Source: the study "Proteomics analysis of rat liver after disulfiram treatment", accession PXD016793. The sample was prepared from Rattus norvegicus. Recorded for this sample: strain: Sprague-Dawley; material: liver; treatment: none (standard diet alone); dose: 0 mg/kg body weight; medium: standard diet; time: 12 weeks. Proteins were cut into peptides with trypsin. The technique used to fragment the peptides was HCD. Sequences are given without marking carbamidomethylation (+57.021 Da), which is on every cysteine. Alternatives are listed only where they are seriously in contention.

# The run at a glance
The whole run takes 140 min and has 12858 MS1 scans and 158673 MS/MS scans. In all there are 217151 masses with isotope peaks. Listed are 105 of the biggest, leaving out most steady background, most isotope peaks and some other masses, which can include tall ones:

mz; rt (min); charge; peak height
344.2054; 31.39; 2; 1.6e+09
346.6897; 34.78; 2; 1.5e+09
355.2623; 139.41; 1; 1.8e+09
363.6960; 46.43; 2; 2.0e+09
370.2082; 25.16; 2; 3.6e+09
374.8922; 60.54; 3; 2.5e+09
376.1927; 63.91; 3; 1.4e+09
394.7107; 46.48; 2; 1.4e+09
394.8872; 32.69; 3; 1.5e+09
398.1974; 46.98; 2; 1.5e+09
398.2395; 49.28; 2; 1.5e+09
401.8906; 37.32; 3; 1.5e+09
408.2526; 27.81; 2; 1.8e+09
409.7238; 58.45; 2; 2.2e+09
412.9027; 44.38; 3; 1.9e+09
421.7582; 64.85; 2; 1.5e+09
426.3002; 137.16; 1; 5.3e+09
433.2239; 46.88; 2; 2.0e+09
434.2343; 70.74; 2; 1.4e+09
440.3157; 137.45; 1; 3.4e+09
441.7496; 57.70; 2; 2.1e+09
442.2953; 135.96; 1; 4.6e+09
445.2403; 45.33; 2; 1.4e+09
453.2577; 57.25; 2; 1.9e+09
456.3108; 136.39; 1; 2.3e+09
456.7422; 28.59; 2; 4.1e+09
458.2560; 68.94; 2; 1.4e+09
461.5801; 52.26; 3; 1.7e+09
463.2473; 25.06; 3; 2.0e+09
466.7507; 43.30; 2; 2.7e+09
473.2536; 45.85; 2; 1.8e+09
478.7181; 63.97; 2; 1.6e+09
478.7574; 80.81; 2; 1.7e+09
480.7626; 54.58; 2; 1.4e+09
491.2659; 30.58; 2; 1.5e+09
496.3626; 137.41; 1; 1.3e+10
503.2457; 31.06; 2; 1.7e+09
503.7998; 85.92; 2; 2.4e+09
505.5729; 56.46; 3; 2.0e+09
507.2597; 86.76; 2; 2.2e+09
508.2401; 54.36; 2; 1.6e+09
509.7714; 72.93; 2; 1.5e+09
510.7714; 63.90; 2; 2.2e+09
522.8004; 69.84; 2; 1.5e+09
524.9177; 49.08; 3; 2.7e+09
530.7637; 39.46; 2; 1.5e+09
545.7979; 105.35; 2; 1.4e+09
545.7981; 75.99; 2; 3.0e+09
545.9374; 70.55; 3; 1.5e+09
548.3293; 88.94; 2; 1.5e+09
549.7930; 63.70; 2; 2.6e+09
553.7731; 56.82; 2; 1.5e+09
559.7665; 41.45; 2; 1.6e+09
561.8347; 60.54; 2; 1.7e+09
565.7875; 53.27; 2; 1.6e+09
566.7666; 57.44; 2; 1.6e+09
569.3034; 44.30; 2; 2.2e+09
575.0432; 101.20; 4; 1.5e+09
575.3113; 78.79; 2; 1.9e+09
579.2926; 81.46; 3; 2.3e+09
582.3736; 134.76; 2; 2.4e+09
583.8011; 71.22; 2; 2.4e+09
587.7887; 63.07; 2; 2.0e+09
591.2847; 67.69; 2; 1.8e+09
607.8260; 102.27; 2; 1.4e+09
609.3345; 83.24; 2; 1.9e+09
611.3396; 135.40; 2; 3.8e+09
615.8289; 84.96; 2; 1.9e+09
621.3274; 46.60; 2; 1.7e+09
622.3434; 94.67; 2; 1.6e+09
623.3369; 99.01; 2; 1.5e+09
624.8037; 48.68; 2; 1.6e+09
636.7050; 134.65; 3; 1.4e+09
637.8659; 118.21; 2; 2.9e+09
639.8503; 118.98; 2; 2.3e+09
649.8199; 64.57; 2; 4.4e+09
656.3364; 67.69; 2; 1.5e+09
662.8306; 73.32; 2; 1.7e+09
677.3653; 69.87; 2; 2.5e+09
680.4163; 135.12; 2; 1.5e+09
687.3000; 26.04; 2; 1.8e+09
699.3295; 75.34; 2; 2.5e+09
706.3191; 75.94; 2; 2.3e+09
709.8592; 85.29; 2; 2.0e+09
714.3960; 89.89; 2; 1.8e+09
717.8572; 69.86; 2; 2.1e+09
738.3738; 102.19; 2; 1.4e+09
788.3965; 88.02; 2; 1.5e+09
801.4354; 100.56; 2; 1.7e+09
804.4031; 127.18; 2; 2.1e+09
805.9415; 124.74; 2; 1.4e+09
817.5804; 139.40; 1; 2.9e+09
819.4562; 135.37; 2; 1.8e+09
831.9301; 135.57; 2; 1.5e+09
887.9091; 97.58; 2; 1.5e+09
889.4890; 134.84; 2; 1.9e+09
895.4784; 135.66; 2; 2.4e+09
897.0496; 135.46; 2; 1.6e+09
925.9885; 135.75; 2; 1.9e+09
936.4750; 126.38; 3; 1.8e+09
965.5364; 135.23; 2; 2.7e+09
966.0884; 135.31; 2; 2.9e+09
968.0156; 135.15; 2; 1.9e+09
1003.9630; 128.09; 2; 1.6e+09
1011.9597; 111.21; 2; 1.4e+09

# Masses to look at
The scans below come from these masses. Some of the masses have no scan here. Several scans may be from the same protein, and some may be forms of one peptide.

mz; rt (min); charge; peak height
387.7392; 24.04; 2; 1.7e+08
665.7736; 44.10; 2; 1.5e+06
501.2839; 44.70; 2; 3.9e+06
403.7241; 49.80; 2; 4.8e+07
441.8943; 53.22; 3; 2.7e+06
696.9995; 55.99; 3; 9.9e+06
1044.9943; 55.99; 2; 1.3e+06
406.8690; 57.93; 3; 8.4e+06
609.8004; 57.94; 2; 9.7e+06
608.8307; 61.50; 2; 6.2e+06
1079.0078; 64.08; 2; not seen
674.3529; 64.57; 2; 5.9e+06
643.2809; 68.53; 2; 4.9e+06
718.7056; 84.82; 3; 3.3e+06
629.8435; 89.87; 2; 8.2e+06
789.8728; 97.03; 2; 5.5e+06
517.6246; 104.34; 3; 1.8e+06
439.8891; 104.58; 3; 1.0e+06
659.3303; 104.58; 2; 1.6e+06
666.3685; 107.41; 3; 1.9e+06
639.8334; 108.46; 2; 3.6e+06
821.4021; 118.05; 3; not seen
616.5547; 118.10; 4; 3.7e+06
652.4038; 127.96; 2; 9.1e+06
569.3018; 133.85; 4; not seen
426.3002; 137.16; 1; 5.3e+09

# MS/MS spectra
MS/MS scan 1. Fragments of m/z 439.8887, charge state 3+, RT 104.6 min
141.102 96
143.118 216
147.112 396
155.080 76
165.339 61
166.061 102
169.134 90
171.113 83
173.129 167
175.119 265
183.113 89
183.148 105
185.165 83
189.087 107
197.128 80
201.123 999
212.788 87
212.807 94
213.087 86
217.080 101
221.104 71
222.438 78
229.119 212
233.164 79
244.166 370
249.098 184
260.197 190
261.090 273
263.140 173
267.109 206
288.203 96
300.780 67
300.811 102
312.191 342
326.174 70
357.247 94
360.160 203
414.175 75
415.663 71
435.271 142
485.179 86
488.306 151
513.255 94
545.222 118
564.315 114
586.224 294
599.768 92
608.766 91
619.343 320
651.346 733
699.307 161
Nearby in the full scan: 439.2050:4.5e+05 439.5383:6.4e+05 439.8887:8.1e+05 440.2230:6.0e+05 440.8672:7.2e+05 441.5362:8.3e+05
Candidate sequences:
* EHFDGIMEVLK (99%)
Fragment matches:
141.102 96 unassigned
143.118 216 unassigned
147.112 396 y1
155.080 76 unassigned
165.339 61 unassigned
166.061 102 unassigned
169.134 90 unassigned
171.113 83 unassigned
173.129 167 unassigned
175.119 265 unassigned
183.113 89 unassigned
183.148 105 unassigned
185.165 83 unassigned
189.087 107 unassigned
197.128 80 unassigned
201.123 999 unassigned
212.788 87 unassigned
212.807 94 unassigned
213.087 86 unassigned
217.080 101 unassigned
221.104 71 unassigned
222.438 78 unassigned
229.119 212 unassigned
233.164 79 unassigned
244.166 370 unassigned
249.098 184 b2-18
260.197 190 y2
261.090 273 unassigned
263.140 173 unassigned
267.109 206 b2
288.203 96 unassigned
300.780 67 unassigned
300.811 102 unassigned
312.191 342 unassigned
326.174 70 unassigned
357.247 94 unassigned
360.160 203 internal-MEV
414.175 75 b3
415.663 71 unassigned
435.271 142 unassigned
485.179 86 unassigned
488.306 151 y4
513.255 94 unassigned
545.222 118 unassigned
564.315 114 unassigned
586.224 294 b5
599.768 92 unassigned
608.766 91 unassigned
619.343 320 y5
651.346 733 unassigned
699.307 161 b6

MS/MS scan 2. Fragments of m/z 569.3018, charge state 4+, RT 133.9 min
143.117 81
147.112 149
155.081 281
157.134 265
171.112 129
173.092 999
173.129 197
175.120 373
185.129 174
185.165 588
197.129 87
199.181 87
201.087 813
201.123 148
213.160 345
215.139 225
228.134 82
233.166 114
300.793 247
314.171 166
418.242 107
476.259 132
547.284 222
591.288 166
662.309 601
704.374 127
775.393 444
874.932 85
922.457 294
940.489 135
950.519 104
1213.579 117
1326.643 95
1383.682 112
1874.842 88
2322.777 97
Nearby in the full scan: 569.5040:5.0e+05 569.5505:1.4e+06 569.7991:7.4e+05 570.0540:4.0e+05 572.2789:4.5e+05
Candidate sequences:
* AELVLLDHGLYQFLDEKDR (99%)
Fragment matches:
143.117 81 internal-GL-28
147.112 149 unassigned
155.081 281 unassigned
157.134 265 unassigned
171.112 129 internal-GL
173.092 999 a2
173.129 197 unassigned
175.120 373 y1
185.129 174 unassigned
185.165 588 internal-LV-28
197.129 87 unassigned
199.181 87 unassigned
201.087 813 b2
201.123 148 unassigned
213.160 345 internal-LV
215.139 225 unassigned
228.134 82 unassigned
233.166 114 unassigned
300.793 247 unassigned
314.171 166 b3
418.242 107 y3
476.259 132 unassigned
547.284 222 y4
591.288 166 unassigned
662.309 601 y5
704.374 127 unassigned
775.393 444 y6
874.932 85 y14(2+)
922.457 294 y7
940.489 135 unassigned
950.519 104 unassigned
1213.579 117 y9
1326.643 95 y10
1383.682 112 y11
1874.842 88 unassigned
2322.777 97 unassigned

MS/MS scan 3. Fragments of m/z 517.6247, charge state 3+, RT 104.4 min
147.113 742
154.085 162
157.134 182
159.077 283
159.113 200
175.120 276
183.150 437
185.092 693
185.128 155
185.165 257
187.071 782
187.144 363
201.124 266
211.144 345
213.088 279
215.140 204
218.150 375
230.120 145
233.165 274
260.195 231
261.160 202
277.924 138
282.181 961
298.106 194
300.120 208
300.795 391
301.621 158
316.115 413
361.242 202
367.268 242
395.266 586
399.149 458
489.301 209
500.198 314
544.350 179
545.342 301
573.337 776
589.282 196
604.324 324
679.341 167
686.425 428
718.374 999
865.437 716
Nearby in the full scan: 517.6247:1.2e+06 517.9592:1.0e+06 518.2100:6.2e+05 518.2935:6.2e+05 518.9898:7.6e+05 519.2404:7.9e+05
Candidate sequences:
* KYPLALFNDQTLK (99%)
Fragment matches:
147.113 742 y1
154.085 162 unassigned
157.134 182 unassigned
159.077 283 unassigned
159.113 200 unassigned
175.120 276 unassigned
183.150 437 unassigned
185.092 693 unassigned
185.128 155 unassigned
185.165 257 unassigned
187.071 782 unassigned
187.144 363 unassigned
201.124 266 unassigned
211.144 345 unassigned
213.088 279 unassigned
215.140 204 unassigned
218.150 375 unassigned
230.120 145 unassigned
233.165 274 unassigned
260.195 231 y2
261.160 202 unassigned
277.924 138 unassigned
282.181 961 internal-PLA
298.106 194 unassigned
300.120 208 unassigned
300.795 391 unassigned
301.621 158 unassigned
316.115 413 unassigned
361.242 202 y3
367.268 242 unassigned
395.266 586 internal-PLAL
399.149 458 unassigned
489.301 209 y4
500.198 314 unassigned
544.350 179 unassigned
545.342 301 a5
573.337 776 b5
589.282 196 unassigned
604.324 324 y5
679.341 167 unassigned
686.425 428 b6
718.374 999 y6
865.437 716 y7

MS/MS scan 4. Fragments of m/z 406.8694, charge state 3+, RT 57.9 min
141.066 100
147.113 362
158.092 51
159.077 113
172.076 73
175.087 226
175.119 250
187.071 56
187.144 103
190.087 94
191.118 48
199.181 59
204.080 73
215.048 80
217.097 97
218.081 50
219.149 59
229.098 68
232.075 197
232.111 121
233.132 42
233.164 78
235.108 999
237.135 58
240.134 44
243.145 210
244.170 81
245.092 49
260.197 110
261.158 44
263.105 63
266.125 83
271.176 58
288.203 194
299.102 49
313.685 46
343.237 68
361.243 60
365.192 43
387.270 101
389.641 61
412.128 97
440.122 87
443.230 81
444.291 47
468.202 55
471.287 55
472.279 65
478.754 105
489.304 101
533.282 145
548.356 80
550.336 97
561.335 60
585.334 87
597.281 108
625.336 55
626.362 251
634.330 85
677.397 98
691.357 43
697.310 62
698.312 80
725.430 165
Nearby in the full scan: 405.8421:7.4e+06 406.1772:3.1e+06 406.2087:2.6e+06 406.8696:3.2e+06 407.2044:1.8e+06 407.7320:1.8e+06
Candidate sequences:
* DFACVHQTLK (99%)
Fragment matches:
141.066 100 unassigned
147.113 362 y1
158.092 51 unassigned
159.077 113 unassigned
172.076 73 unassigned
175.087 226 unassigned
175.119 250 unassigned
187.071 56 unassigned
187.144 103 unassigned
190.087 94 unassigned
191.118 48 unassigned
199.181 59 unassigned
204.080 73 unassigned
215.048 80 unassigned
217.097 97 unassigned
218.081 50 unassigned
219.149 59 unassigned
229.098 68 unassigned
232.075 197 unassigned
232.111 121 unassigned
233.132 42 unassigned
233.164 78 unassigned
235.108 999 a2
237.135 58 unassigned
240.134 44 unassigned
243.145 210 unassigned
244.170 81 unassigned
245.092 49 b2-18
260.197 110 y2
261.158 44 unassigned
263.105 63 b2
266.125 83 unassigned
271.176 58 unassigned
288.203 194 unassigned
299.102 49 unassigned
313.685 46 y5(2+)
343.237 68 y3-18
361.243 60 y3
365.192 43 internal-VHQ
387.270 101 unassigned
389.641 61 unassigned
412.128 97 unassigned
440.122 87 unassigned
443.230 81 y7(2+)
444.291 47 unassigned
468.202 55 internal-ACVH
471.287 55 y4-18
472.279 65 y4-17
478.754 105 y8(2+)
489.304 101 y4
533.282 145 unassigned
548.356 80 unassigned
550.336 97 unassigned
561.335 60 unassigned
585.334 87 unassigned
597.281 108 unassigned
625.336 55 unassigned
626.362 251 y5
634.330 85 unassigned
677.397 98 unassigned
691.357 43 unassigned
697.310 62 unassigned
698.312 80 unassigned
725.430 165 y6

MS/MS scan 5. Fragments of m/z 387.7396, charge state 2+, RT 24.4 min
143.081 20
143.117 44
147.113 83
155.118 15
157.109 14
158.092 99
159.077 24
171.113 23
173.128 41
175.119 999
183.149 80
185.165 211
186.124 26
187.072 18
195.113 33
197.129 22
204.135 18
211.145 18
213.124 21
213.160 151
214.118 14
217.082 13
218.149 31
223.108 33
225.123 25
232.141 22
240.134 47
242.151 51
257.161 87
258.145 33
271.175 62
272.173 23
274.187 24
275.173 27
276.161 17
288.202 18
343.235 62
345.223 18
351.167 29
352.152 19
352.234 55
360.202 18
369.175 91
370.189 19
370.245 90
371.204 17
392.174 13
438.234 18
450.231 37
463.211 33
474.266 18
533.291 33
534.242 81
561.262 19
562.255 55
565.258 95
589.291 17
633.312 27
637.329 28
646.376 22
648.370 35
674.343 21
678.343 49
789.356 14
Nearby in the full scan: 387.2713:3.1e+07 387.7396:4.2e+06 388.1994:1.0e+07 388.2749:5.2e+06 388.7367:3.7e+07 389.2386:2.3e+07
Candidate sequences: no peptide assigned
Seems to contain ions of: AAVAAGCR (2+), giving b2 143.081, y1 175.119, b3 242.151, y3 392.174, y4 463.211, y5 534.242, y6 633.312

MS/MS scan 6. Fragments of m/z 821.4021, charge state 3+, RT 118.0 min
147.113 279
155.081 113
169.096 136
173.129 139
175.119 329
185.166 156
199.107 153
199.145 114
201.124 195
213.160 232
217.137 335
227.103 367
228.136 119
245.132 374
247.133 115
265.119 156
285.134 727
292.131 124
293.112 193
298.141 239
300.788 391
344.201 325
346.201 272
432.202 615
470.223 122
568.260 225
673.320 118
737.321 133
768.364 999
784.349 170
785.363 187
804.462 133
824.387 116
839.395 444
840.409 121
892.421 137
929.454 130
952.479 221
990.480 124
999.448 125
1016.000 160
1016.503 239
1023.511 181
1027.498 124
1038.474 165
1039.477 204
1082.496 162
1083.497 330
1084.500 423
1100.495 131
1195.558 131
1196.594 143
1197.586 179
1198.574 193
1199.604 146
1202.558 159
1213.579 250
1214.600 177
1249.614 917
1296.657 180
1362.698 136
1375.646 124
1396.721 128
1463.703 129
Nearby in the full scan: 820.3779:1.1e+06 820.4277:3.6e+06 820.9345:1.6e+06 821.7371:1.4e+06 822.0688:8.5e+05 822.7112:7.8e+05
Candidate sequences:
* FHFPGPCGVTLPEALAPHETER (90%)
Fragment matches:
147.113 279 unassigned
155.081 113 unassigned
169.096 136 unassigned
173.129 139 unassigned
175.119 329 y1
185.166 156 unassigned
199.107 153 unassigned
199.145 114 unassigned
201.124 195 unassigned
213.160 232 unassigned
217.137 335 unassigned
227.103 367 unassigned
228.136 119 unassigned
245.132 374 unassigned
247.133 115 unassigned
265.119 156 unassigned
285.134 727 b2
292.131 124 unassigned
293.112 193 unassigned
298.141 239 internal-PEA
300.788 391 unassigned
344.201 325 unassigned
346.201 272 unassigned
432.202 615 b3
470.223 122 unassigned
568.260 225 b5-18
673.320 118 unassigned
737.321 133 unassigned
768.364 999 y6
784.349 170 unassigned
785.363 187 unassigned
804.462 133 unassigned
824.387 116 unassigned
839.395 444 y7
840.409 121 unassigned
892.421 137 unassigned
929.454 130 unassigned
952.479 221 y8
990.480 124 unassigned
999.448 125 b9
1016.000 160 y19(2+)
1016.503 239 y19(2+) M+1
1023.511 181 y9
1027.498 124 unassigned
1038.474 165 unassigned
1039.477 204 unassigned
1082.496 162 unassigned
1083.497 330 unassigned
1084.500 423 unassigned
1100.495 131 b10
1195.558 131 b11-18
1196.594 143 unassigned
1197.586 179 unassigned
1198.574 193 unassigned
1199.604 146 unassigned
1202.558 159 unassigned
1213.579 250 b11
1214.600 177 unassigned
1249.614 917 y11
1296.657 180 unassigned
1362.698 136 y12
1375.646 124 unassigned
1396.721 128 unassigned
1463.703 129 unassigned

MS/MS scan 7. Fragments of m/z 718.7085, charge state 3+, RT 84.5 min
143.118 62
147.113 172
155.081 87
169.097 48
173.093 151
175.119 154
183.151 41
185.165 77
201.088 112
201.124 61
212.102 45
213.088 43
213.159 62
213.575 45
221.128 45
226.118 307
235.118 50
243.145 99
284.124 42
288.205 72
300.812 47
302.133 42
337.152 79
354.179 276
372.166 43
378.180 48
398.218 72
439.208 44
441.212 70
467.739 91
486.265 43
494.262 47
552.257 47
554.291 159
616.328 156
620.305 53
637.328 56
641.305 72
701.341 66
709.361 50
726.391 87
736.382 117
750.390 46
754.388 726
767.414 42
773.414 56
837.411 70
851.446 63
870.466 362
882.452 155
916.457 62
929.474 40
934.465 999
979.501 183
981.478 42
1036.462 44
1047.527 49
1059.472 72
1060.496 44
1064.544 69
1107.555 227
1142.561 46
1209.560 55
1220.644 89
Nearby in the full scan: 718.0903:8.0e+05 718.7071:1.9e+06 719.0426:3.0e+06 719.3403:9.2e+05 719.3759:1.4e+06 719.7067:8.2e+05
Candidate sequences:
* FSHPTALPQQIPSQQLM(ox)SK (99%)
Fragment matches:
143.118 62 unassigned
147.113 172 y1
155.081 87 internal-TA-18
169.097 48 unassigned
173.093 151 internal-TA
175.119 154 unassigned
183.151 41 unassigned
185.165 77 unassigned
201.088 112 unassigned
201.124 61 unassigned
212.102 45 unassigned
213.088 43 unassigned
213.159 62 unassigned
213.575 45 unassigned
221.128 45 unassigned
226.118 307 internal-PQ
235.118 50 b4(2+)
243.145 99 unassigned
284.124 42 unassigned
288.205 72 unassigned
300.812 47 unassigned
302.133 42 unassigned
337.152 79 unassigned
354.179 276 internal-PQQ
372.166 43 b3
378.180 48 unassigned
398.218 72 unassigned
439.208 44 unassigned
441.212 70 internal-PSQQ
467.739 91 y8(2+)
486.265 43 unassigned
494.262 47 y4
552.257 47 b5-18
554.291 159 b10(2+)
616.328 156 unassigned
620.305 53 unassigned
637.328 56 unassigned
641.305 72 b6
701.341 66 unassigned
709.361 50 unassigned
726.391 87 a7
736.382 117 b7-18
750.390 46 y6
754.388 726 b7
767.414 42 unassigned
773.414 56 y7-64
837.411 70 y7
851.446 63 b8
870.466 362 y8-64
882.452 155 unassigned
916.457 62 y8-18
929.474 40 unassigned
934.465 999 y8
979.501 183 b9
981.478 42 unassigned
1036.462 44 unassigned
1047.527 49 unassigned
1059.472 72 unassigned
1060.496 44 unassigned
1064.544 69 unassigned
1107.555 227 b10
1142.561 46 unassigned
1209.560 55 unassigned
1220.644 89 b11

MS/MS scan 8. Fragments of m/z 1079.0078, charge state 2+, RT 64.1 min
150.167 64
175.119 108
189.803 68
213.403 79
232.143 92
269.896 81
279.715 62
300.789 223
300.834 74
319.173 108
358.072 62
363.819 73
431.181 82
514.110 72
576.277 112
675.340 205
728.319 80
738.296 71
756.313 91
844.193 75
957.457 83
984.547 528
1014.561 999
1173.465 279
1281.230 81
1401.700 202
Candidate sequences:
* DSEVTSHSSQDPLVVQEGSR (90%)
Fragment matches:
150.167 64 unassigned
175.119 108 y1
189.803 68 unassigned
213.403 79 unassigned
232.143 92 unassigned
269.896 81 unassigned
279.715 62 unassigned
300.789 223 unassigned
300.834 74 unassigned
319.173 108 y3
358.072 62 unassigned
363.819 73 unassigned
431.181 82 b4
514.110 72 unassigned
576.277 112 y5
675.340 205 y6
728.319 80 a7
738.296 71 b7-18
756.313 91 b7
844.193 75 unassigned
957.457 83 unassigned
984.547 528 y9
1014.561 999 unassigned
1173.465 279 b11
1281.230 81 unassigned
1401.700 202 y13

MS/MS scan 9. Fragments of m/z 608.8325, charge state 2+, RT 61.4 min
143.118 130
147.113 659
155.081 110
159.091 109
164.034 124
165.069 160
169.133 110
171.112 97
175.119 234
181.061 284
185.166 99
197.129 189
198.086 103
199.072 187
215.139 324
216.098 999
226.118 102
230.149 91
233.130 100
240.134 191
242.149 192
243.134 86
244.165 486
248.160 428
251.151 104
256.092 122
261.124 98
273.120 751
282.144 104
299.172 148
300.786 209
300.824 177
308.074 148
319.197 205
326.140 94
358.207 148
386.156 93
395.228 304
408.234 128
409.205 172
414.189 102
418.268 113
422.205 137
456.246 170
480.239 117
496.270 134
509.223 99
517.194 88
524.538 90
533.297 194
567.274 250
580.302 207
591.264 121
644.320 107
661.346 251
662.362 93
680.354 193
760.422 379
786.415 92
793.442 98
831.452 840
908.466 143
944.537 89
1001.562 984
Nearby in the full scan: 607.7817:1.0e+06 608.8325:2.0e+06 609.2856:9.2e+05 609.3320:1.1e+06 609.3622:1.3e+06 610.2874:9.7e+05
Candidate sequences:
* SQGLAVQDVATK (99%)
Fragment matches:
143.118 130 internal-GL-28
147.113 659 y1
155.081 110 unassigned
159.091 109 unassigned
164.034 124 unassigned
165.069 160 unassigned
169.133 110 unassigned
171.112 97 internal-GL
175.119 234 unassigned
181.061 284 unassigned
185.166 99 unassigned
197.129 189 unassigned
198.086 103 b2-18
199.072 187 b2-17
215.139 324 unassigned
216.098 999 b2
226.118 102 unassigned
230.149 91 y2-18
233.130 100 unassigned
240.134 191 unassigned
242.149 192 internal-GLA
243.134 86 unassigned
244.165 486 unassigned
248.160 428 y2
251.151 104 unassigned
256.092 122 b3-17
261.124 98 unassigned
273.120 751 b3
282.144 104 unassigned
299.172 148 internal-QGL
300.786 209 unassigned
300.824 177 unassigned
308.074 148 unassigned
319.197 205 y3
326.140 94 unassigned
358.207 148 unassigned
386.156 93 unassigned
395.228 304 unassigned
408.234 128 unassigned
409.205 172 unassigned
414.189 102 unassigned
418.268 113 y4
422.205 137 unassigned
456.246 170 unassigned
480.239 117 unassigned
496.270 134 unassigned
509.223 99 unassigned
517.194 88 unassigned
524.538 90 unassigned
533.297 194 y5
567.274 250 unassigned
580.302 207 unassigned
591.264 121 unassigned
644.320 107 y6-17
661.346 251 y6
662.362 93 unassigned
680.354 193 unassigned
760.422 379 y7
786.415 92 unassigned
793.442 98 unassigned
831.452 840 y8
908.466 143 unassigned
944.537 89 y9
1001.562 984 y10

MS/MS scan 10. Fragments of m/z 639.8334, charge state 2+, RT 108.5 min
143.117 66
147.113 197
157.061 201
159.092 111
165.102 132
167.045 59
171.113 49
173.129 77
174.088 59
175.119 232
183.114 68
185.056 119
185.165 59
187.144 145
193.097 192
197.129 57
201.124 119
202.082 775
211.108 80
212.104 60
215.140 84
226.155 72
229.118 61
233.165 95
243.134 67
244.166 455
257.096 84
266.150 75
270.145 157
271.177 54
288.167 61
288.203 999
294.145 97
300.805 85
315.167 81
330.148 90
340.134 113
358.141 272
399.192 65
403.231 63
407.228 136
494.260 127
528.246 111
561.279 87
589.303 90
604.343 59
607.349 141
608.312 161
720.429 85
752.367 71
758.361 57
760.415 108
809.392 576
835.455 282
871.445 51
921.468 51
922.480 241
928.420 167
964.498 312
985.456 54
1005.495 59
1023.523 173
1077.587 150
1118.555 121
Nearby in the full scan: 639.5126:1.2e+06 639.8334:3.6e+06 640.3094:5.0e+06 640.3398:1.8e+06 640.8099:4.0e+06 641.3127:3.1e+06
Candidate sequences:
* SNLEDILSYPK (99%)
Fragment matches:
143.117 66 unassigned
147.113 197 y1
157.061 201 unassigned
159.092 111 unassigned
165.102 132 unassigned
167.045 59 unassigned
171.113 49 unassigned
173.129 77 unassigned
174.088 59 a2
175.119 232 unassigned
183.114 68 unassigned
185.056 119 b2-17
185.165 59 unassigned
187.144 145 unassigned
193.097 192 unassigned
197.129 57 unassigned
201.124 119 unassigned
202.082 775 b2
211.108 80 unassigned
212.104 60 unassigned
215.140 84 unassigned
226.155 72 y2-18
229.118 61 unassigned
233.165 95 unassigned
243.134 67 unassigned
244.166 455 y2
257.096 84 unassigned
266.150 75 unassigned
270.145 157 unassigned
271.177 54 unassigned
288.167 61 unassigned
288.203 999 unassigned
294.145 97 unassigned
300.805 85 unassigned
315.167 81 b3
330.148 90 unassigned
340.134 113 unassigned
358.141 272 unassigned
399.192 65 unassigned
403.231 63 unassigned
407.228 136 y3
494.260 127 y4
528.246 111 unassigned
561.279 87 unassigned
589.303 90 unassigned
604.343 59 unassigned
607.349 141 y5
608.312 161 unassigned
720.429 85 y6
752.367 71 unassigned
758.361 57 unassigned
760.415 108 unassigned
809.392 576 unassigned
835.455 282 y7
871.445 51 unassigned
921.468 51 unassigned
922.480 241 unassigned
928.420 167 unassigned
964.498 312 y8
985.456 54 unassigned
1005.495 59 unassigned
1023.523 173 unassigned
1077.587 150 y9
1118.555 121 unassigned

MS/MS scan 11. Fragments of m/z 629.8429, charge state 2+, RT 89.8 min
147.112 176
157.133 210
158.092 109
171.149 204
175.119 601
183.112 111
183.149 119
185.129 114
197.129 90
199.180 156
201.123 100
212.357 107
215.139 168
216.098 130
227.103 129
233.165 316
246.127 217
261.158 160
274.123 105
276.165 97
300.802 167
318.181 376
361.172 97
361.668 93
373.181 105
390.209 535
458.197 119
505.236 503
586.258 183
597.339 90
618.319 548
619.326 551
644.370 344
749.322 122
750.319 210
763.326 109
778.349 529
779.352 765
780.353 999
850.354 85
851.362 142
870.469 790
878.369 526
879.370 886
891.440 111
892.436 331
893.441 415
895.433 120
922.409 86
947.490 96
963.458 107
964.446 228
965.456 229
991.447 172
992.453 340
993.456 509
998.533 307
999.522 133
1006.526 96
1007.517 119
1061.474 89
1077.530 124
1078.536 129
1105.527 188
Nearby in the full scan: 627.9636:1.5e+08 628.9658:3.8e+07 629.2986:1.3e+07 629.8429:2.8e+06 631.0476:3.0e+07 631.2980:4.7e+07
Candidate sequences:
* LFGAPEPSTIAR (70%)
Fragment matches:
147.112 176 unassigned
157.133 210 unassigned
158.092 109 y1-17
171.149 204 unassigned
175.119 601 y1
183.112 111 unassigned
183.149 119 unassigned
185.129 114 unassigned
197.129 90 unassigned
199.180 156 unassigned
201.123 100 unassigned
212.357 107 unassigned
215.139 168 unassigned
216.098 130 unassigned
227.103 129 unassigned
233.165 316 a2
246.127 217 unassigned
261.158 160 b2
274.123 105 unassigned
276.165 97 unassigned
300.802 167 unassigned
318.181 376 b3
361.172 97 unassigned
361.668 93 unassigned
373.181 105 unassigned
390.209 535 unassigned
458.197 119 unassigned
505.236 503 unassigned
586.258 183 unassigned
597.339 90 unassigned
618.319 548 unassigned
619.326 551 unassigned
644.370 344 y6
749.322 122 unassigned
750.319 210 unassigned
763.326 109 unassigned
778.349 529 unassigned
779.352 765 unassigned
780.353 999 unassigned
850.354 85 unassigned
851.362 142 unassigned
870.469 790 y8
878.369 526 unassigned
879.370 886 unassigned
891.440 111 unassigned
892.436 331 unassigned
893.441 415 unassigned
895.433 120 unassigned
922.409 86 unassigned
947.490 96 unassigned
963.458 107 unassigned
964.446 228 unassigned
965.456 229 unassigned
991.447 172 unassigned
992.453 340 unassigned
993.456 509 unassigned
998.533 307 y10
999.522 133 unassigned
1006.526 96 unassigned
1007.517 119 unassigned
1061.474 89 unassigned
1077.530 124 unassigned
1078.536 129 unassigned
1105.527 188 unassigned

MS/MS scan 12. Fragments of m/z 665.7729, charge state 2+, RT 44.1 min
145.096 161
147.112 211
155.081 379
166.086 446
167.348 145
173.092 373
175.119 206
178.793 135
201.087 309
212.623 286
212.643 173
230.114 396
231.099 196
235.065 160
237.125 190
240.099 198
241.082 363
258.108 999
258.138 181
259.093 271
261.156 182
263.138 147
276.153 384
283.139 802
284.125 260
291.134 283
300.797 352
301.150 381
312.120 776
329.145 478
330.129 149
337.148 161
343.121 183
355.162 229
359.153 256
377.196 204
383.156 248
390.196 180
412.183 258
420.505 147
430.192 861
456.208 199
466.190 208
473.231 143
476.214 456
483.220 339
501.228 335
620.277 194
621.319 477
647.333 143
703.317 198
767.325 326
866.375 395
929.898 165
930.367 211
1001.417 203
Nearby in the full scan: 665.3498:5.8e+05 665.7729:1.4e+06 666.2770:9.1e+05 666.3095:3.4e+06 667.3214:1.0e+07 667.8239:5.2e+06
Candidate sequences:
* EEAAYM(ox)QDMAR (99%)
Fragment matches:
145.096 161 unassigned
147.112 211 unassigned
155.081 379 unassigned
166.086 446 unassigned
167.348 145 unassigned
173.092 373 unassigned
175.119 206 y1
178.793 135 unassigned
201.087 309 unassigned
212.623 286 unassigned
212.643 173 unassigned
230.114 396 unassigned
231.099 196 a2
235.065 160 unassigned
237.125 190 unassigned
240.099 198 unassigned
241.082 363 b2-18
258.108 999 unassigned
258.138 181 unassigned
259.093 271 b2
261.156 182 unassigned
263.138 147 unassigned
276.153 384 unassigned
283.139 802 unassigned
284.125 260 unassigned
291.134 283 unassigned
300.797 352 unassigned
301.150 381 unassigned
312.120 776 b3-18
329.145 478 unassigned
330.129 149 b3
337.148 161 unassigned
343.121 183 unassigned
355.162 229 unassigned
359.153 256 unassigned
377.196 204 y3
383.156 248 b4-18
390.196 180 unassigned
412.183 258 unassigned
420.505 147 unassigned
430.192 861 unassigned
456.208 199 unassigned
466.190 208 unassigned
473.231 143 unassigned
476.214 456 unassigned
483.220 339 unassigned
501.228 335 unassigned
620.277 194 y5
621.319 477 unassigned
647.333 143 unassigned
703.317 198 y6-64
767.325 326 y6
866.375 395 unassigned
929.898 165 unassigned
930.367 211 y7
1001.417 203 y8

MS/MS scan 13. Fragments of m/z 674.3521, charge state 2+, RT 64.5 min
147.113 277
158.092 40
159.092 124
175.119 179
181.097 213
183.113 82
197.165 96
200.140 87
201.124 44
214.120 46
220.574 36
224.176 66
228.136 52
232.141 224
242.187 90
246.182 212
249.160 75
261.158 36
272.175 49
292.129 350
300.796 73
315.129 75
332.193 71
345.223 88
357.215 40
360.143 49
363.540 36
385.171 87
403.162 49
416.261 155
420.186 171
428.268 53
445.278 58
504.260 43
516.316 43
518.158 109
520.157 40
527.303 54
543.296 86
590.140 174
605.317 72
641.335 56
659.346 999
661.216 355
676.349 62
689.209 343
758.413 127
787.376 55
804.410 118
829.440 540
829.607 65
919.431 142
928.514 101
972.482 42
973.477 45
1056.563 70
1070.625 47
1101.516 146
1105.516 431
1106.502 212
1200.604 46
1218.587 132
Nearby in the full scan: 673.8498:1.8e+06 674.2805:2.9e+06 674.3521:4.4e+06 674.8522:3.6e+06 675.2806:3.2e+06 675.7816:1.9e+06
Candidate sequences:
* YQQVPTDALANK (98%)
Fragment matches:
147.113 277 y1
158.092 40 unassigned
159.092 124 unassigned
175.119 179 unassigned
181.097 213 unassigned
183.113 82 unassigned
197.165 96 unassigned
200.140 87 unassigned
201.124 44 unassigned
214.120 46 unassigned
220.574 36 unassigned
224.176 66 unassigned
228.136 52 unassigned
232.141 224 unassigned
242.187 90 unassigned
246.182 212 unassigned
249.160 75 unassigned
261.158 36 y2
272.175 49 unassigned
292.129 350 b2
300.796 73 unassigned
315.129 75 unassigned
332.193 71 y3
345.223 88 unassigned
357.215 40 unassigned
360.143 49 unassigned
363.540 36 unassigned
385.171 87 internal-PTDA
403.162 49 b3-17
416.261 155 unassigned
420.186 171 b3
428.268 53 unassigned
445.278 58 y4
504.260 43 unassigned
516.316 43 y5
518.158 109 unassigned
520.157 40 unassigned
527.303 54 unassigned
543.296 86 unassigned
590.140 174 unassigned
605.317 72 unassigned
641.335 56 unassigned
659.346 999 unassigned
661.216 355 unassigned
676.349 62 unassigned
689.209 343 unassigned
758.413 127 unassigned
787.376 55 unassigned
804.410 118 unassigned
829.440 540 y8
829.607 65 unassigned
919.431 142 unassigned
928.514 101 y9
972.482 42 unassigned
973.477 45 unassigned
1056.563 70 y10
1070.625 47 unassigned
1101.516 146 unassigned
1105.516 431 unassigned
1106.502 212 unassigned
1200.604 46 unassigned
1218.587 132 unassigned
Likely also present: KLWDQATEEVK (2+), giving b2 242.187, y2 246.182, b3 428.268, b4 543.296, y5 605.317, y6 676.349, y7 804.410, y8 919.431, b8 972.482, b9 1101.516, y9 1105.516

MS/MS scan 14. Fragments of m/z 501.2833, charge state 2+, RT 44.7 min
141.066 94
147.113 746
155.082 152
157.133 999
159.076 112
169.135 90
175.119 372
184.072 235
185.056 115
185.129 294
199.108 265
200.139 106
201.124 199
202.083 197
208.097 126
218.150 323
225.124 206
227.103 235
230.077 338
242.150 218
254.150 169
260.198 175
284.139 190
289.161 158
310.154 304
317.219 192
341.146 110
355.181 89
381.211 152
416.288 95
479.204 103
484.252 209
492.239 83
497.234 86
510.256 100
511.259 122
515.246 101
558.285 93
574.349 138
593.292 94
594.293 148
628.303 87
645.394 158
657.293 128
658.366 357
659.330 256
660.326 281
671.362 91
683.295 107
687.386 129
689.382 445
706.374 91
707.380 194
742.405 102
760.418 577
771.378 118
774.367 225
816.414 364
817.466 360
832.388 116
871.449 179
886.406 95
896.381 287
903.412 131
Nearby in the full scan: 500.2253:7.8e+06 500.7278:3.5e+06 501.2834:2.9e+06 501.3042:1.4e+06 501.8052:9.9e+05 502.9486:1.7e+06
Candidate sequences:
* LQDGTAVAVK (98%)
Fragment matches:
141.066 94 unassigned
147.113 746 y1
155.082 152 unassigned
157.133 999 unassigned
159.076 112 unassigned
169.135 90 unassigned
175.119 372 unassigned
184.072 235 unassigned
185.056 115 unassigned
185.129 294 unassigned
199.108 265 unassigned
200.139 106 unassigned
201.124 199 unassigned
202.083 197 unassigned
208.097 126 unassigned
218.150 323 unassigned
225.124 206 b2-17
227.103 235 unassigned
230.077 338 unassigned
242.150 218 b2
254.150 169 unassigned
260.198 175 unassigned
284.139 190 unassigned
289.161 158 unassigned
310.154 304 unassigned
317.219 192 y3
341.146 110 unassigned
355.181 89 unassigned
381.211 152 unassigned
416.288 95 y4
479.204 103 unassigned
484.252 209 unassigned
492.239 83 unassigned
497.234 86 b5-18
510.256 100 unassigned
511.259 122 unassigned
515.246 101 b5
558.285 93 unassigned
574.349 138 unassigned
593.292 94 unassigned
594.293 148 unassigned
628.303 87 unassigned
645.394 158 y7
657.293 128 unassigned
658.366 357 unassigned
659.330 256 unassigned
660.326 281 unassigned
671.362 91 unassigned
683.295 107 unassigned
687.386 129 unassigned
689.382 445 unassigned
706.374 91 unassigned
707.380 194 unassigned
742.405 102 y8-18
760.418 577 y8
771.378 118 unassigned
774.367 225 unassigned
816.414 364 unassigned
817.466 360 unassigned
832.388 116 unassigned
871.449 179 y9-17
886.406 95 unassigned
896.381 287 unassigned
903.412 131 unassigned

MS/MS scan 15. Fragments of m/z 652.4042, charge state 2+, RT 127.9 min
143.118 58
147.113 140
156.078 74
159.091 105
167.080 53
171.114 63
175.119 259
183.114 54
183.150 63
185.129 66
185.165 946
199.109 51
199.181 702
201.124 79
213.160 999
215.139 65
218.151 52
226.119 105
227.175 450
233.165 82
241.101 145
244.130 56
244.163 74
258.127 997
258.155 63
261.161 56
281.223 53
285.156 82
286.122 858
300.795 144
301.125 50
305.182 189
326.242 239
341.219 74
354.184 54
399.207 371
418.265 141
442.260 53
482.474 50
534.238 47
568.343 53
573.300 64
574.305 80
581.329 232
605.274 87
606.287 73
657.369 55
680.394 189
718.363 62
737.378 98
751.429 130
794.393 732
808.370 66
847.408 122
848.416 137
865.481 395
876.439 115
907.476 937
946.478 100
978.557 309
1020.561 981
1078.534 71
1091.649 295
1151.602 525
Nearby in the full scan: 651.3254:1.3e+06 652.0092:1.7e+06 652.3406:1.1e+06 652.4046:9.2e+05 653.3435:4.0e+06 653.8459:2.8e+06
Candidate sequences:
* LVLLNAVYLSAK (99%)
Fragment matches:
143.118 58 unassigned
147.113 140 y1
156.078 74 unassigned
159.091 105 unassigned
167.080 53 unassigned
171.114 63 unassigned
175.119 259 unassigned
183.114 54 unassigned
183.150 63 unassigned
185.129 66 unassigned
185.165 946 a2
199.109 51 unassigned
199.181 702 unassigned
201.124 79 y2-17
213.160 999 b2
215.139 65 unassigned
218.151 52 y2
226.119 105 unassigned
227.175 450 unassigned
233.165 82 unassigned
241.101 145 unassigned
244.130 56 unassigned
244.163 74 unassigned
258.127 997 unassigned
258.155 63 unassigned
261.161 56 unassigned
281.223 53 unassigned
285.156 82 internal-NAV
286.122 858 unassigned
300.795 144 unassigned
301.125 50 unassigned
305.182 189 y3
326.242 239 b3
341.219 74 internal-LLN
354.184 54 unassigned
399.207 371 unassigned
418.265 141 y4
442.260 53 unassigned
482.474 50 unassigned
534.238 47 unassigned
568.343 53 unassigned
573.300 64 unassigned
574.305 80 unassigned
581.329 232 y5
605.274 87 unassigned
606.287 73 unassigned
657.369 55 unassigned
680.394 189 y6
718.363 62 unassigned
737.378 98 unassigned
751.429 130 y7
794.393 732 unassigned
808.370 66 unassigned
847.408 122 unassigned
848.416 137 unassigned
865.481 395 y8
876.439 115 unassigned
907.476 937 unassigned
946.478 100 unassigned
978.557 309 y9
1020.561 981 unassigned
1078.534 71 unassigned
1091.649 295 y10
1151.602 525 unassigned

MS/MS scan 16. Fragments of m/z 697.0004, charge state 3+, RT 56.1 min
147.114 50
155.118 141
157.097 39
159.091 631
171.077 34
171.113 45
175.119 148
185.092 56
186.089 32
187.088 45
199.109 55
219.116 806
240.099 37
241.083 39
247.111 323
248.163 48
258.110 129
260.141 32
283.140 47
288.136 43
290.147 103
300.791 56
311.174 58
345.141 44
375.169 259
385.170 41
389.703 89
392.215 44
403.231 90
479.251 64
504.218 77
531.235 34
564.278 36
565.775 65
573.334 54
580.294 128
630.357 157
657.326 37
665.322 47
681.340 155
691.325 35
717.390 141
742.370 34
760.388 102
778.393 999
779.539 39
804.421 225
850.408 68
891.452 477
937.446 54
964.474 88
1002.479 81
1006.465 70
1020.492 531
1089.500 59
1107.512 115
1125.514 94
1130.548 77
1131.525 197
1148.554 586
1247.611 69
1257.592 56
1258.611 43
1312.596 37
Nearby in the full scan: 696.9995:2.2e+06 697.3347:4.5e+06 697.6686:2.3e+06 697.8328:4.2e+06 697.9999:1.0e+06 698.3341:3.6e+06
Candidate sequences:
* SPIEHTGQSSTWPTTSGSTK (99%)
Fragment matches:
147.114 50 y1
155.118 141 unassigned
157.097 39 a2
159.091 631 imm. W
171.077 34 unassigned
171.113 45 unassigned
175.119 148 unassigned
185.092 56 b2
186.089 32 unassigned
187.088 45 unassigned
199.109 55 unassigned
219.116 806 unassigned
240.099 37 unassigned
241.083 39 unassigned
247.111 323 unassigned
248.163 48 y2
258.110 129 unassigned
260.141 32 unassigned
283.140 47 unassigned
288.136 43 unassigned
290.147 103 unassigned
300.791 56 unassigned
311.174 58 unassigned
345.141 44 unassigned
375.169 259 internal-STW
385.170 41 unassigned
389.703 89 y8(2+)
392.215 44 y4
403.231 90 unassigned
479.251 64 y5
504.218 77 b10-17(2+)
531.235 34 unassigned
564.278 36 b5
565.775 65 unassigned
573.334 54 unassigned
580.294 128 y6
630.357 157 unassigned
657.326 37 unassigned
665.322 47 b6
681.340 155 y7
691.325 35 precursor-17(3+)
717.390 141 unassigned
742.370 34 unassigned
760.388 102 y8-18
778.393 999 y8
779.539 39 unassigned
804.421 225 unassigned
850.408 68 b8
891.452 477 unassigned
937.446 54 b9
964.474 88 y9
1002.479 81 unassigned
1006.465 70 b10-18
1020.492 531 unassigned
1089.500 59 unassigned
1107.512 115 b11-18
1125.514 94 b11
1130.548 77 unassigned
1131.525 197 unassigned
1148.554 586 unassigned
1247.611 69 unassigned
1257.592 56 unassigned
1258.611 43 unassigned
1312.596 37 unassigned

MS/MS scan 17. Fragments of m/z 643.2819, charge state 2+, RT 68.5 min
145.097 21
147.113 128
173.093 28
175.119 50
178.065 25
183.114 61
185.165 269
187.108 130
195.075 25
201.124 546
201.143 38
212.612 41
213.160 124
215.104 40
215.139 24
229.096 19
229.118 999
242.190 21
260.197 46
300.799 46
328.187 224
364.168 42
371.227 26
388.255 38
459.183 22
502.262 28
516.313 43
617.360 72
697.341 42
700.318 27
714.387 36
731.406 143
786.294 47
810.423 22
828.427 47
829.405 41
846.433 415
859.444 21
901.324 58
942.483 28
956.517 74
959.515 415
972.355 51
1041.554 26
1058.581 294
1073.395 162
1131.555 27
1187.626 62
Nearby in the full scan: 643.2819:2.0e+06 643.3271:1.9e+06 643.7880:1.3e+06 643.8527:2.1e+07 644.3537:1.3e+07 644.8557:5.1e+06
Candidate sequences:
* VLTADFCDGCK (99%)
Fragment matches:
145.097 21 unassigned
147.113 128 y1
173.093 28 unassigned
175.119 50 unassigned
178.065 25 unassigned
183.114 61 unassigned
185.165 269 a2
187.108 130 unassigned
195.075 25 unassigned
201.124 546 unassigned
201.143 38 unassigned
212.612 41 unassigned
213.160 124 b2
215.104 40 unassigned
215.139 24 unassigned
229.096 19 unassigned
229.118 999 unassigned
242.190 21 unassigned
260.197 46 unassigned
300.799 46 unassigned
328.187 224 unassigned
364.168 42 y3
371.227 26 unassigned
388.255 38 unassigned
459.183 22 unassigned
502.262 28 unassigned
516.313 43 unassigned
617.360 72 unassigned
697.341 42 unassigned
700.318 27 unassigned
714.387 36 unassigned
731.406 143 unassigned
786.294 47 y6
810.423 22 unassigned
828.427 47 unassigned
829.405 41 unassigned
846.433 415 unassigned
859.444 21 unassigned
901.324 58 y7
942.483 28 unassigned
956.517 74 unassigned
959.515 415 unassigned
972.355 51 y8
1041.554 26 unassigned
1058.581 294 unassigned
1073.395 162 y9
1131.555 27 unassigned
1187.626 62 unassigned
Likely also present: VEVLDNTQQLK (2+), giving b2 229.118, y2 260.197, b3 328.187, y3 388.255, y4 516.313, y5 617.360, y6 731.406, y7 846.433, y8 959.515, y9 1058.581, y10 1187.626

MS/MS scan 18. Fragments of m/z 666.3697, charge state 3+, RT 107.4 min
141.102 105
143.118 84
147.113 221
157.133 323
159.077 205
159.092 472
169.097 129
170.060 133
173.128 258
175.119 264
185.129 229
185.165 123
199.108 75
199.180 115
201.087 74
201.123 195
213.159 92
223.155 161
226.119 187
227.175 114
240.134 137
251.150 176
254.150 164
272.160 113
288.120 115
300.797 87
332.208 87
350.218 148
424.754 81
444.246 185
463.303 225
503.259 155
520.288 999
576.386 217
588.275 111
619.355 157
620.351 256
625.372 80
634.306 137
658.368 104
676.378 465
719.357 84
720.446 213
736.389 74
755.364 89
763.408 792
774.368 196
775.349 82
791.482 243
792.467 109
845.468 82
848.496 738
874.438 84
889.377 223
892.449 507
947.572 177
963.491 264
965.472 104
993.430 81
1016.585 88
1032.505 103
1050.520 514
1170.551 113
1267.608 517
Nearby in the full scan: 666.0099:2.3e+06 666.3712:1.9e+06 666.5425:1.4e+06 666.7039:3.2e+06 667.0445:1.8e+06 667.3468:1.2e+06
Candidate sequences:
* HIVIISGAGVSAESGVPTFR (90%)
Fragment matches:
141.102 105 unassigned
143.118 84 unassigned
147.113 221 unassigned
157.133 323 unassigned
159.077 205 internal-SA
159.092 472 unassigned
169.097 129 unassigned
170.060 133 unassigned
173.128 258 internal-IS-28
175.119 264 y1
185.129 229 unassigned
185.165 123 internal-IV-28
199.108 75 internal-PT
199.180 115 internal-II-28
201.087 74 internal-AE
201.123 195 internal-IS
213.159 92 internal-IV
223.155 161 a2
226.119 187 unassigned
227.175 114 internal-II
240.134 137 unassigned
251.150 176 b2
254.150 164 internal-GVP
272.160 113 unassigned
288.120 115 internal-SAE
300.797 87 unassigned
332.208 87 b6(2+)
350.218 148 b3
424.754 81 b9(2+)
444.246 185 unassigned
463.303 225 b4
503.259 155 y4-17
520.288 999 y4
576.386 217 b5
588.275 111 unassigned
619.355 157 y5
620.351 256 unassigned
625.372 80 unassigned
634.306 137 unassigned
658.368 104 y6-18
676.378 465 y6
719.357 84 unassigned
720.446 213 b7
736.389 74 unassigned
755.364 89 unassigned
763.408 792 y7
774.368 196 unassigned
775.349 82 unassigned
791.482 243 b8
792.467 109 unassigned
845.468 82 unassigned
848.496 738 b9
874.438 84 y8-18
889.377 223 unassigned
892.449 507 y8
947.572 177 b10
963.491 264 y9
965.472 104 unassigned
993.430 81 unassigned
1016.585 88 b11-18
1032.505 103 y10-18
1050.520 514 y10
1170.551 113 unassigned
1267.608 517 unassigned

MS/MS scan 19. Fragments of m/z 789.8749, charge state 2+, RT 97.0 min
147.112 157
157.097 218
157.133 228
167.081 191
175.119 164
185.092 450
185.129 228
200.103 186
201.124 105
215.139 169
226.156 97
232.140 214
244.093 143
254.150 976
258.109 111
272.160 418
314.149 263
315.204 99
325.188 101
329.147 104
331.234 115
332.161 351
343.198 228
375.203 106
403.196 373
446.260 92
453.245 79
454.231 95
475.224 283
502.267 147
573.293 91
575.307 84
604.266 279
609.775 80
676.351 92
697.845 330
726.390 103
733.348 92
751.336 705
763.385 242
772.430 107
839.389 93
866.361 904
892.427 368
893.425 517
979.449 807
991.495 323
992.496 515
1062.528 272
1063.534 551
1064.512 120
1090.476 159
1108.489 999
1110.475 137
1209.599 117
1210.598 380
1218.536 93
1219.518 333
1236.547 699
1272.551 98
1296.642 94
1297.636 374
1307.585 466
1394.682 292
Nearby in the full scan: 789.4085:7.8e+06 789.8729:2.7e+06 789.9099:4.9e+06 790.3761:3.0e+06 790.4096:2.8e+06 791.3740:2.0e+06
Candidate sequences:
* GTLAQELDFENEGR (99%)
Fragment matches:
147.112 157 unassigned
157.097 218 unassigned
157.133 228 internal-LA-28
167.081 191 unassigned
175.119 164 y1
185.092 450 unassigned
185.129 228 internal-LA
200.103 186 internal-AQ
201.124 105 unassigned
215.139 169 internal-TL
226.156 97 unassigned
232.140 214 y2
244.093 143 internal-EN
254.150 976 b3-18
258.109 111 internal-QE
272.160 418 b3
314.149 263 unassigned
315.204 99 a4
325.188 101 b4-18
329.147 104 internal-AQE
331.234 115 unassigned
332.161 351 unassigned
343.198 228 b4
375.203 106 unassigned
403.196 373 unassigned
446.260 92 unassigned
453.245 79 b5-18
454.231 95 b5-17
475.224 283 y4
502.267 147 unassigned
573.293 91 unassigned
575.307 84 unassigned
604.266 279 y5
609.775 80 y10-18(2+)
676.351 92 unassigned
697.845 330 unassigned
726.390 103 unassigned
733.348 92 unassigned
751.336 705 y6
763.385 242 unassigned
772.430 107 unassigned
839.389 93 unassigned
866.361 904 y7
892.427 368 unassigned
893.425 517 unassigned
979.449 807 y8
991.495 323 unassigned
992.496 515 unassigned
1062.528 272 unassigned
1063.534 551 unassigned
1064.512 120 unassigned
1090.476 159 y9-18
1108.489 999 y9
1110.475 137 unassigned
1209.599 117 unassigned
1210.598 380 unassigned
1218.536 93 y10-18
1219.518 333 y10-17
1236.547 699 y10
1272.551 98 unassigned
1296.642 94 unassigned
1297.636 374 unassigned
1307.585 466 y11
1394.682 292 unassigned

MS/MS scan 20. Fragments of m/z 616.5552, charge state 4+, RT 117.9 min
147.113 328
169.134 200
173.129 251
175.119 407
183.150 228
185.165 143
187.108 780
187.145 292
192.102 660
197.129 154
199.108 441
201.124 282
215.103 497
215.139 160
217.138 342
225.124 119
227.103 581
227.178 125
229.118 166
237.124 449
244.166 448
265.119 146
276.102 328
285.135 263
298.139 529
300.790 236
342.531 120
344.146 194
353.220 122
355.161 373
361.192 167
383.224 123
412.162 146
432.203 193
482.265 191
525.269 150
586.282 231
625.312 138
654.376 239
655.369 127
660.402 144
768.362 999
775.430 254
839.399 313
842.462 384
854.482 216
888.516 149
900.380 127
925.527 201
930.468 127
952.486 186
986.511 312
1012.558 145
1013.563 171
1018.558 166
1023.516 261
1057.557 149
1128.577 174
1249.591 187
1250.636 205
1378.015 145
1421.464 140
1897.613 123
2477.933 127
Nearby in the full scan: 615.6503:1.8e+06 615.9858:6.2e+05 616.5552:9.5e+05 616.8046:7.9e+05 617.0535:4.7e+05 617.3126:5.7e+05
Candidate sequences:
* FHFPGPCGVTLPEALAPHETER selected as M+1 (90%)
Fragment matches:
147.113 328 unassigned
169.134 200 unassigned
173.129 251 unassigned
175.119 407 y1
183.150 228 unassigned
185.165 143 unassigned
187.108 780 unassigned
187.145 292 unassigned
192.102 660 unassigned
197.129 154 unassigned
199.108 441 unassigned
201.124 282 unassigned
215.103 497 unassigned
215.139 160 unassigned
217.138 342 unassigned
225.124 119 unassigned
227.103 581 unassigned
227.178 125 unassigned
229.118 166 unassigned
237.124 449 unassigned
244.166 448 unassigned
265.119 146 unassigned
276.102 328 unassigned
285.135 263 b2
298.139 529 unassigned
300.790 236 unassigned
342.531 120 unassigned
344.146 194 unassigned
353.220 122 unassigned
355.161 373 unassigned
361.192 167 unassigned
383.224 123 unassigned
412.162 146 unassigned
432.203 193 b3
482.265 191 unassigned
525.269 150 unassigned
586.282 231 b5
625.312 138 y11(2+)
654.376 239 unassigned
655.369 127 unassigned
660.402 144 unassigned
768.362 999 y6
775.430 254 unassigned
839.399 313 y7
842.462 384 unassigned
854.482 216 unassigned
888.516 149 unassigned
900.380 127 b8
925.527 201 unassigned
930.468 127 unassigned
952.486 186 y8
986.511 312 unassigned
1012.558 145 unassigned
1013.563 171 unassigned
1018.558 166 unassigned
1023.516 261 y9
1057.557 149 unassigned
1128.577 174 unassigned
1249.591 187 unassigned
1250.636 205 unassigned
1378.015 145 unassigned
1421.464 140 unassigned
1897.613 123 unassigned
2477.933 127 unassigned

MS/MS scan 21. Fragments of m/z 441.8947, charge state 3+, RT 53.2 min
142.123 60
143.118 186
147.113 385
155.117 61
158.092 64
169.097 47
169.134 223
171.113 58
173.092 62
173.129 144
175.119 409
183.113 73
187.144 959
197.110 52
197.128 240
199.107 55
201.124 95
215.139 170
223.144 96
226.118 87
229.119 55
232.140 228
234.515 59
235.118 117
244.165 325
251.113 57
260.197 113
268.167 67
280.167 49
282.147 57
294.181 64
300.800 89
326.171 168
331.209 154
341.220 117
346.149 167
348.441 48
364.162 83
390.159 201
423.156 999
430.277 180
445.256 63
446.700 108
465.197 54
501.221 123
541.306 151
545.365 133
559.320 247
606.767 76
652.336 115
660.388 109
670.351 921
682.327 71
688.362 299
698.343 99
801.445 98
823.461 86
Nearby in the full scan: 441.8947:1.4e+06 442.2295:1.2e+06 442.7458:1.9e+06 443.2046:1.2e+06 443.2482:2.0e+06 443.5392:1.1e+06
Candidate sequences:
* HPEHYDLATLK (99%)
Fragment matches:
142.123 60 unassigned
143.118 186 unassigned
147.113 385 y1
155.117 61 unassigned
158.092 64 unassigned
169.097 47 unassigned
169.134 223 unassigned
171.113 58 unassigned
173.092 62 unassigned
173.129 144 unassigned
175.119 409 unassigned
183.113 73 unassigned
187.144 959 unassigned
197.110 52 unassigned
197.128 240 unassigned
199.107 55 unassigned
201.124 95 unassigned
215.139 170 unassigned
223.144 96 unassigned
226.118 87 unassigned
229.119 55 unassigned
232.140 228 unassigned
234.515 59 unassigned
235.118 117 b2
244.165 325 unassigned
251.113 57 b4(2+)
260.197 113 y2
268.167 67 unassigned
280.167 49 unassigned
282.147 57 unassigned
294.181 64 unassigned
300.800 89 unassigned
326.171 168 unassigned
331.209 154 unassigned
341.220 117 unassigned
346.149 167 b3-18
348.441 48 unassigned
364.162 83 b3
390.159 201 b6(2+)
423.156 999 unassigned
430.277 180 unassigned
445.256 63 unassigned
446.700 108 b7(2+)
465.197 54 unassigned
501.221 123 b4
541.306 151 unassigned
545.365 133 y5
559.320 247 unassigned
606.767 76 unassigned
652.336 115 unassigned
660.388 109 y6
670.351 921 unassigned
682.327 71 unassigned
688.362 299 unassigned
698.343 99 unassigned
801.445 98 unassigned
823.461 86 y7

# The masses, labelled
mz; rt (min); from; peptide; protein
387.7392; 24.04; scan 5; not assigned; -
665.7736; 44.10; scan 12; EEAAYM(ox)QDMAR; Adck5
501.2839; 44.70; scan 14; LQDGTAVAVK; Adck5
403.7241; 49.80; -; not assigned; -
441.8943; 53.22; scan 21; HPEHYDLATLK; Gtf2i
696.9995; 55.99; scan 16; SPIEHTGQSSTWPTTSGSTK; Serping1
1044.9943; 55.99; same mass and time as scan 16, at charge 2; SPIEHTGQSSTWPTTSGSTK; Serping1
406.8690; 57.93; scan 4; DFACVHQTLK; Serping1
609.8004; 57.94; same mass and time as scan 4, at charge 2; DFACVHQTLK; Serping1
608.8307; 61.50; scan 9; SQGLAVQDVATK; Adck5
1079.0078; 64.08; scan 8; DSEVTSHSSQDPLVVQEGSR; Serping1
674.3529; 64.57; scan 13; YQQVPTDALANK; Larp1
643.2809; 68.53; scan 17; VLTADFCDGCK; Adck5
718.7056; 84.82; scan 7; FSHPTALPQQIPSQQLM(ox)SK; Larp1
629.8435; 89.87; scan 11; LFGAPEPSTIAR (uncertain); Larp1, if the peptide is right
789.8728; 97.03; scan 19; GTLAQELDFENEGR; Adck5
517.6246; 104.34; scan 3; KYPLALFNDQTLK; Serping1
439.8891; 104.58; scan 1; EHFDGIMEVLK; Adck5
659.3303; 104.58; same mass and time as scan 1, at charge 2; EHFDGIMEVLK; Adck5
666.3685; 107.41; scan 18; HIVIISGAGVSAESGVPTFR; Sirt5
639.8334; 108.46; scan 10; SNLEDILSYPK; Serping1
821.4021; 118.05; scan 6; FHFPGPCGVTLPEALAPHETER; Sirt5
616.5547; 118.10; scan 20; FHFPGPCGVTLPEALAPHETER selected as M+1; Sirt5
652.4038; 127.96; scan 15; LVLLNAVYLSAK; Serping1
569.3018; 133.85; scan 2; AELVLLDHGLYQFLDEKDR; Adck5
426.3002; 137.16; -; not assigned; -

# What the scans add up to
- Scans 1, 2, 9, 12, 14, 17 and 19: 7 peptides of AarF domain containing kinase 5 (Adck5, G3V9I7). These scans cover residues 286-295, 337-350, 379-389, 398-409, 443-461 and 517-538 of its 649 residues.
- Scans 3, 4, 8, 10, 15 and 16: 6 peptides of Plasma protease C1 inhibitor (Serping1, Q6P734). These scans cover residues 23-42, 53-72, 196-216, 292-303 and 333-345 of its 504 residues.
- Scans 6, 18 and 20: 2 peptides of NAD-dependent protein deacylase sirtuin-5, mitochondrial (Sirt5, Q68FX9). These scans cover residues 52-71 and 287-308 of its 310 residues.
- Scans 7 and 13: 2 peptides of La ribonucleoprotein 1, translational regulator (Larp1, A0A8I6GJC3). These scans cover residues 688-706 and 851-862 of its 1204 residues. Scan 11 may belong here too.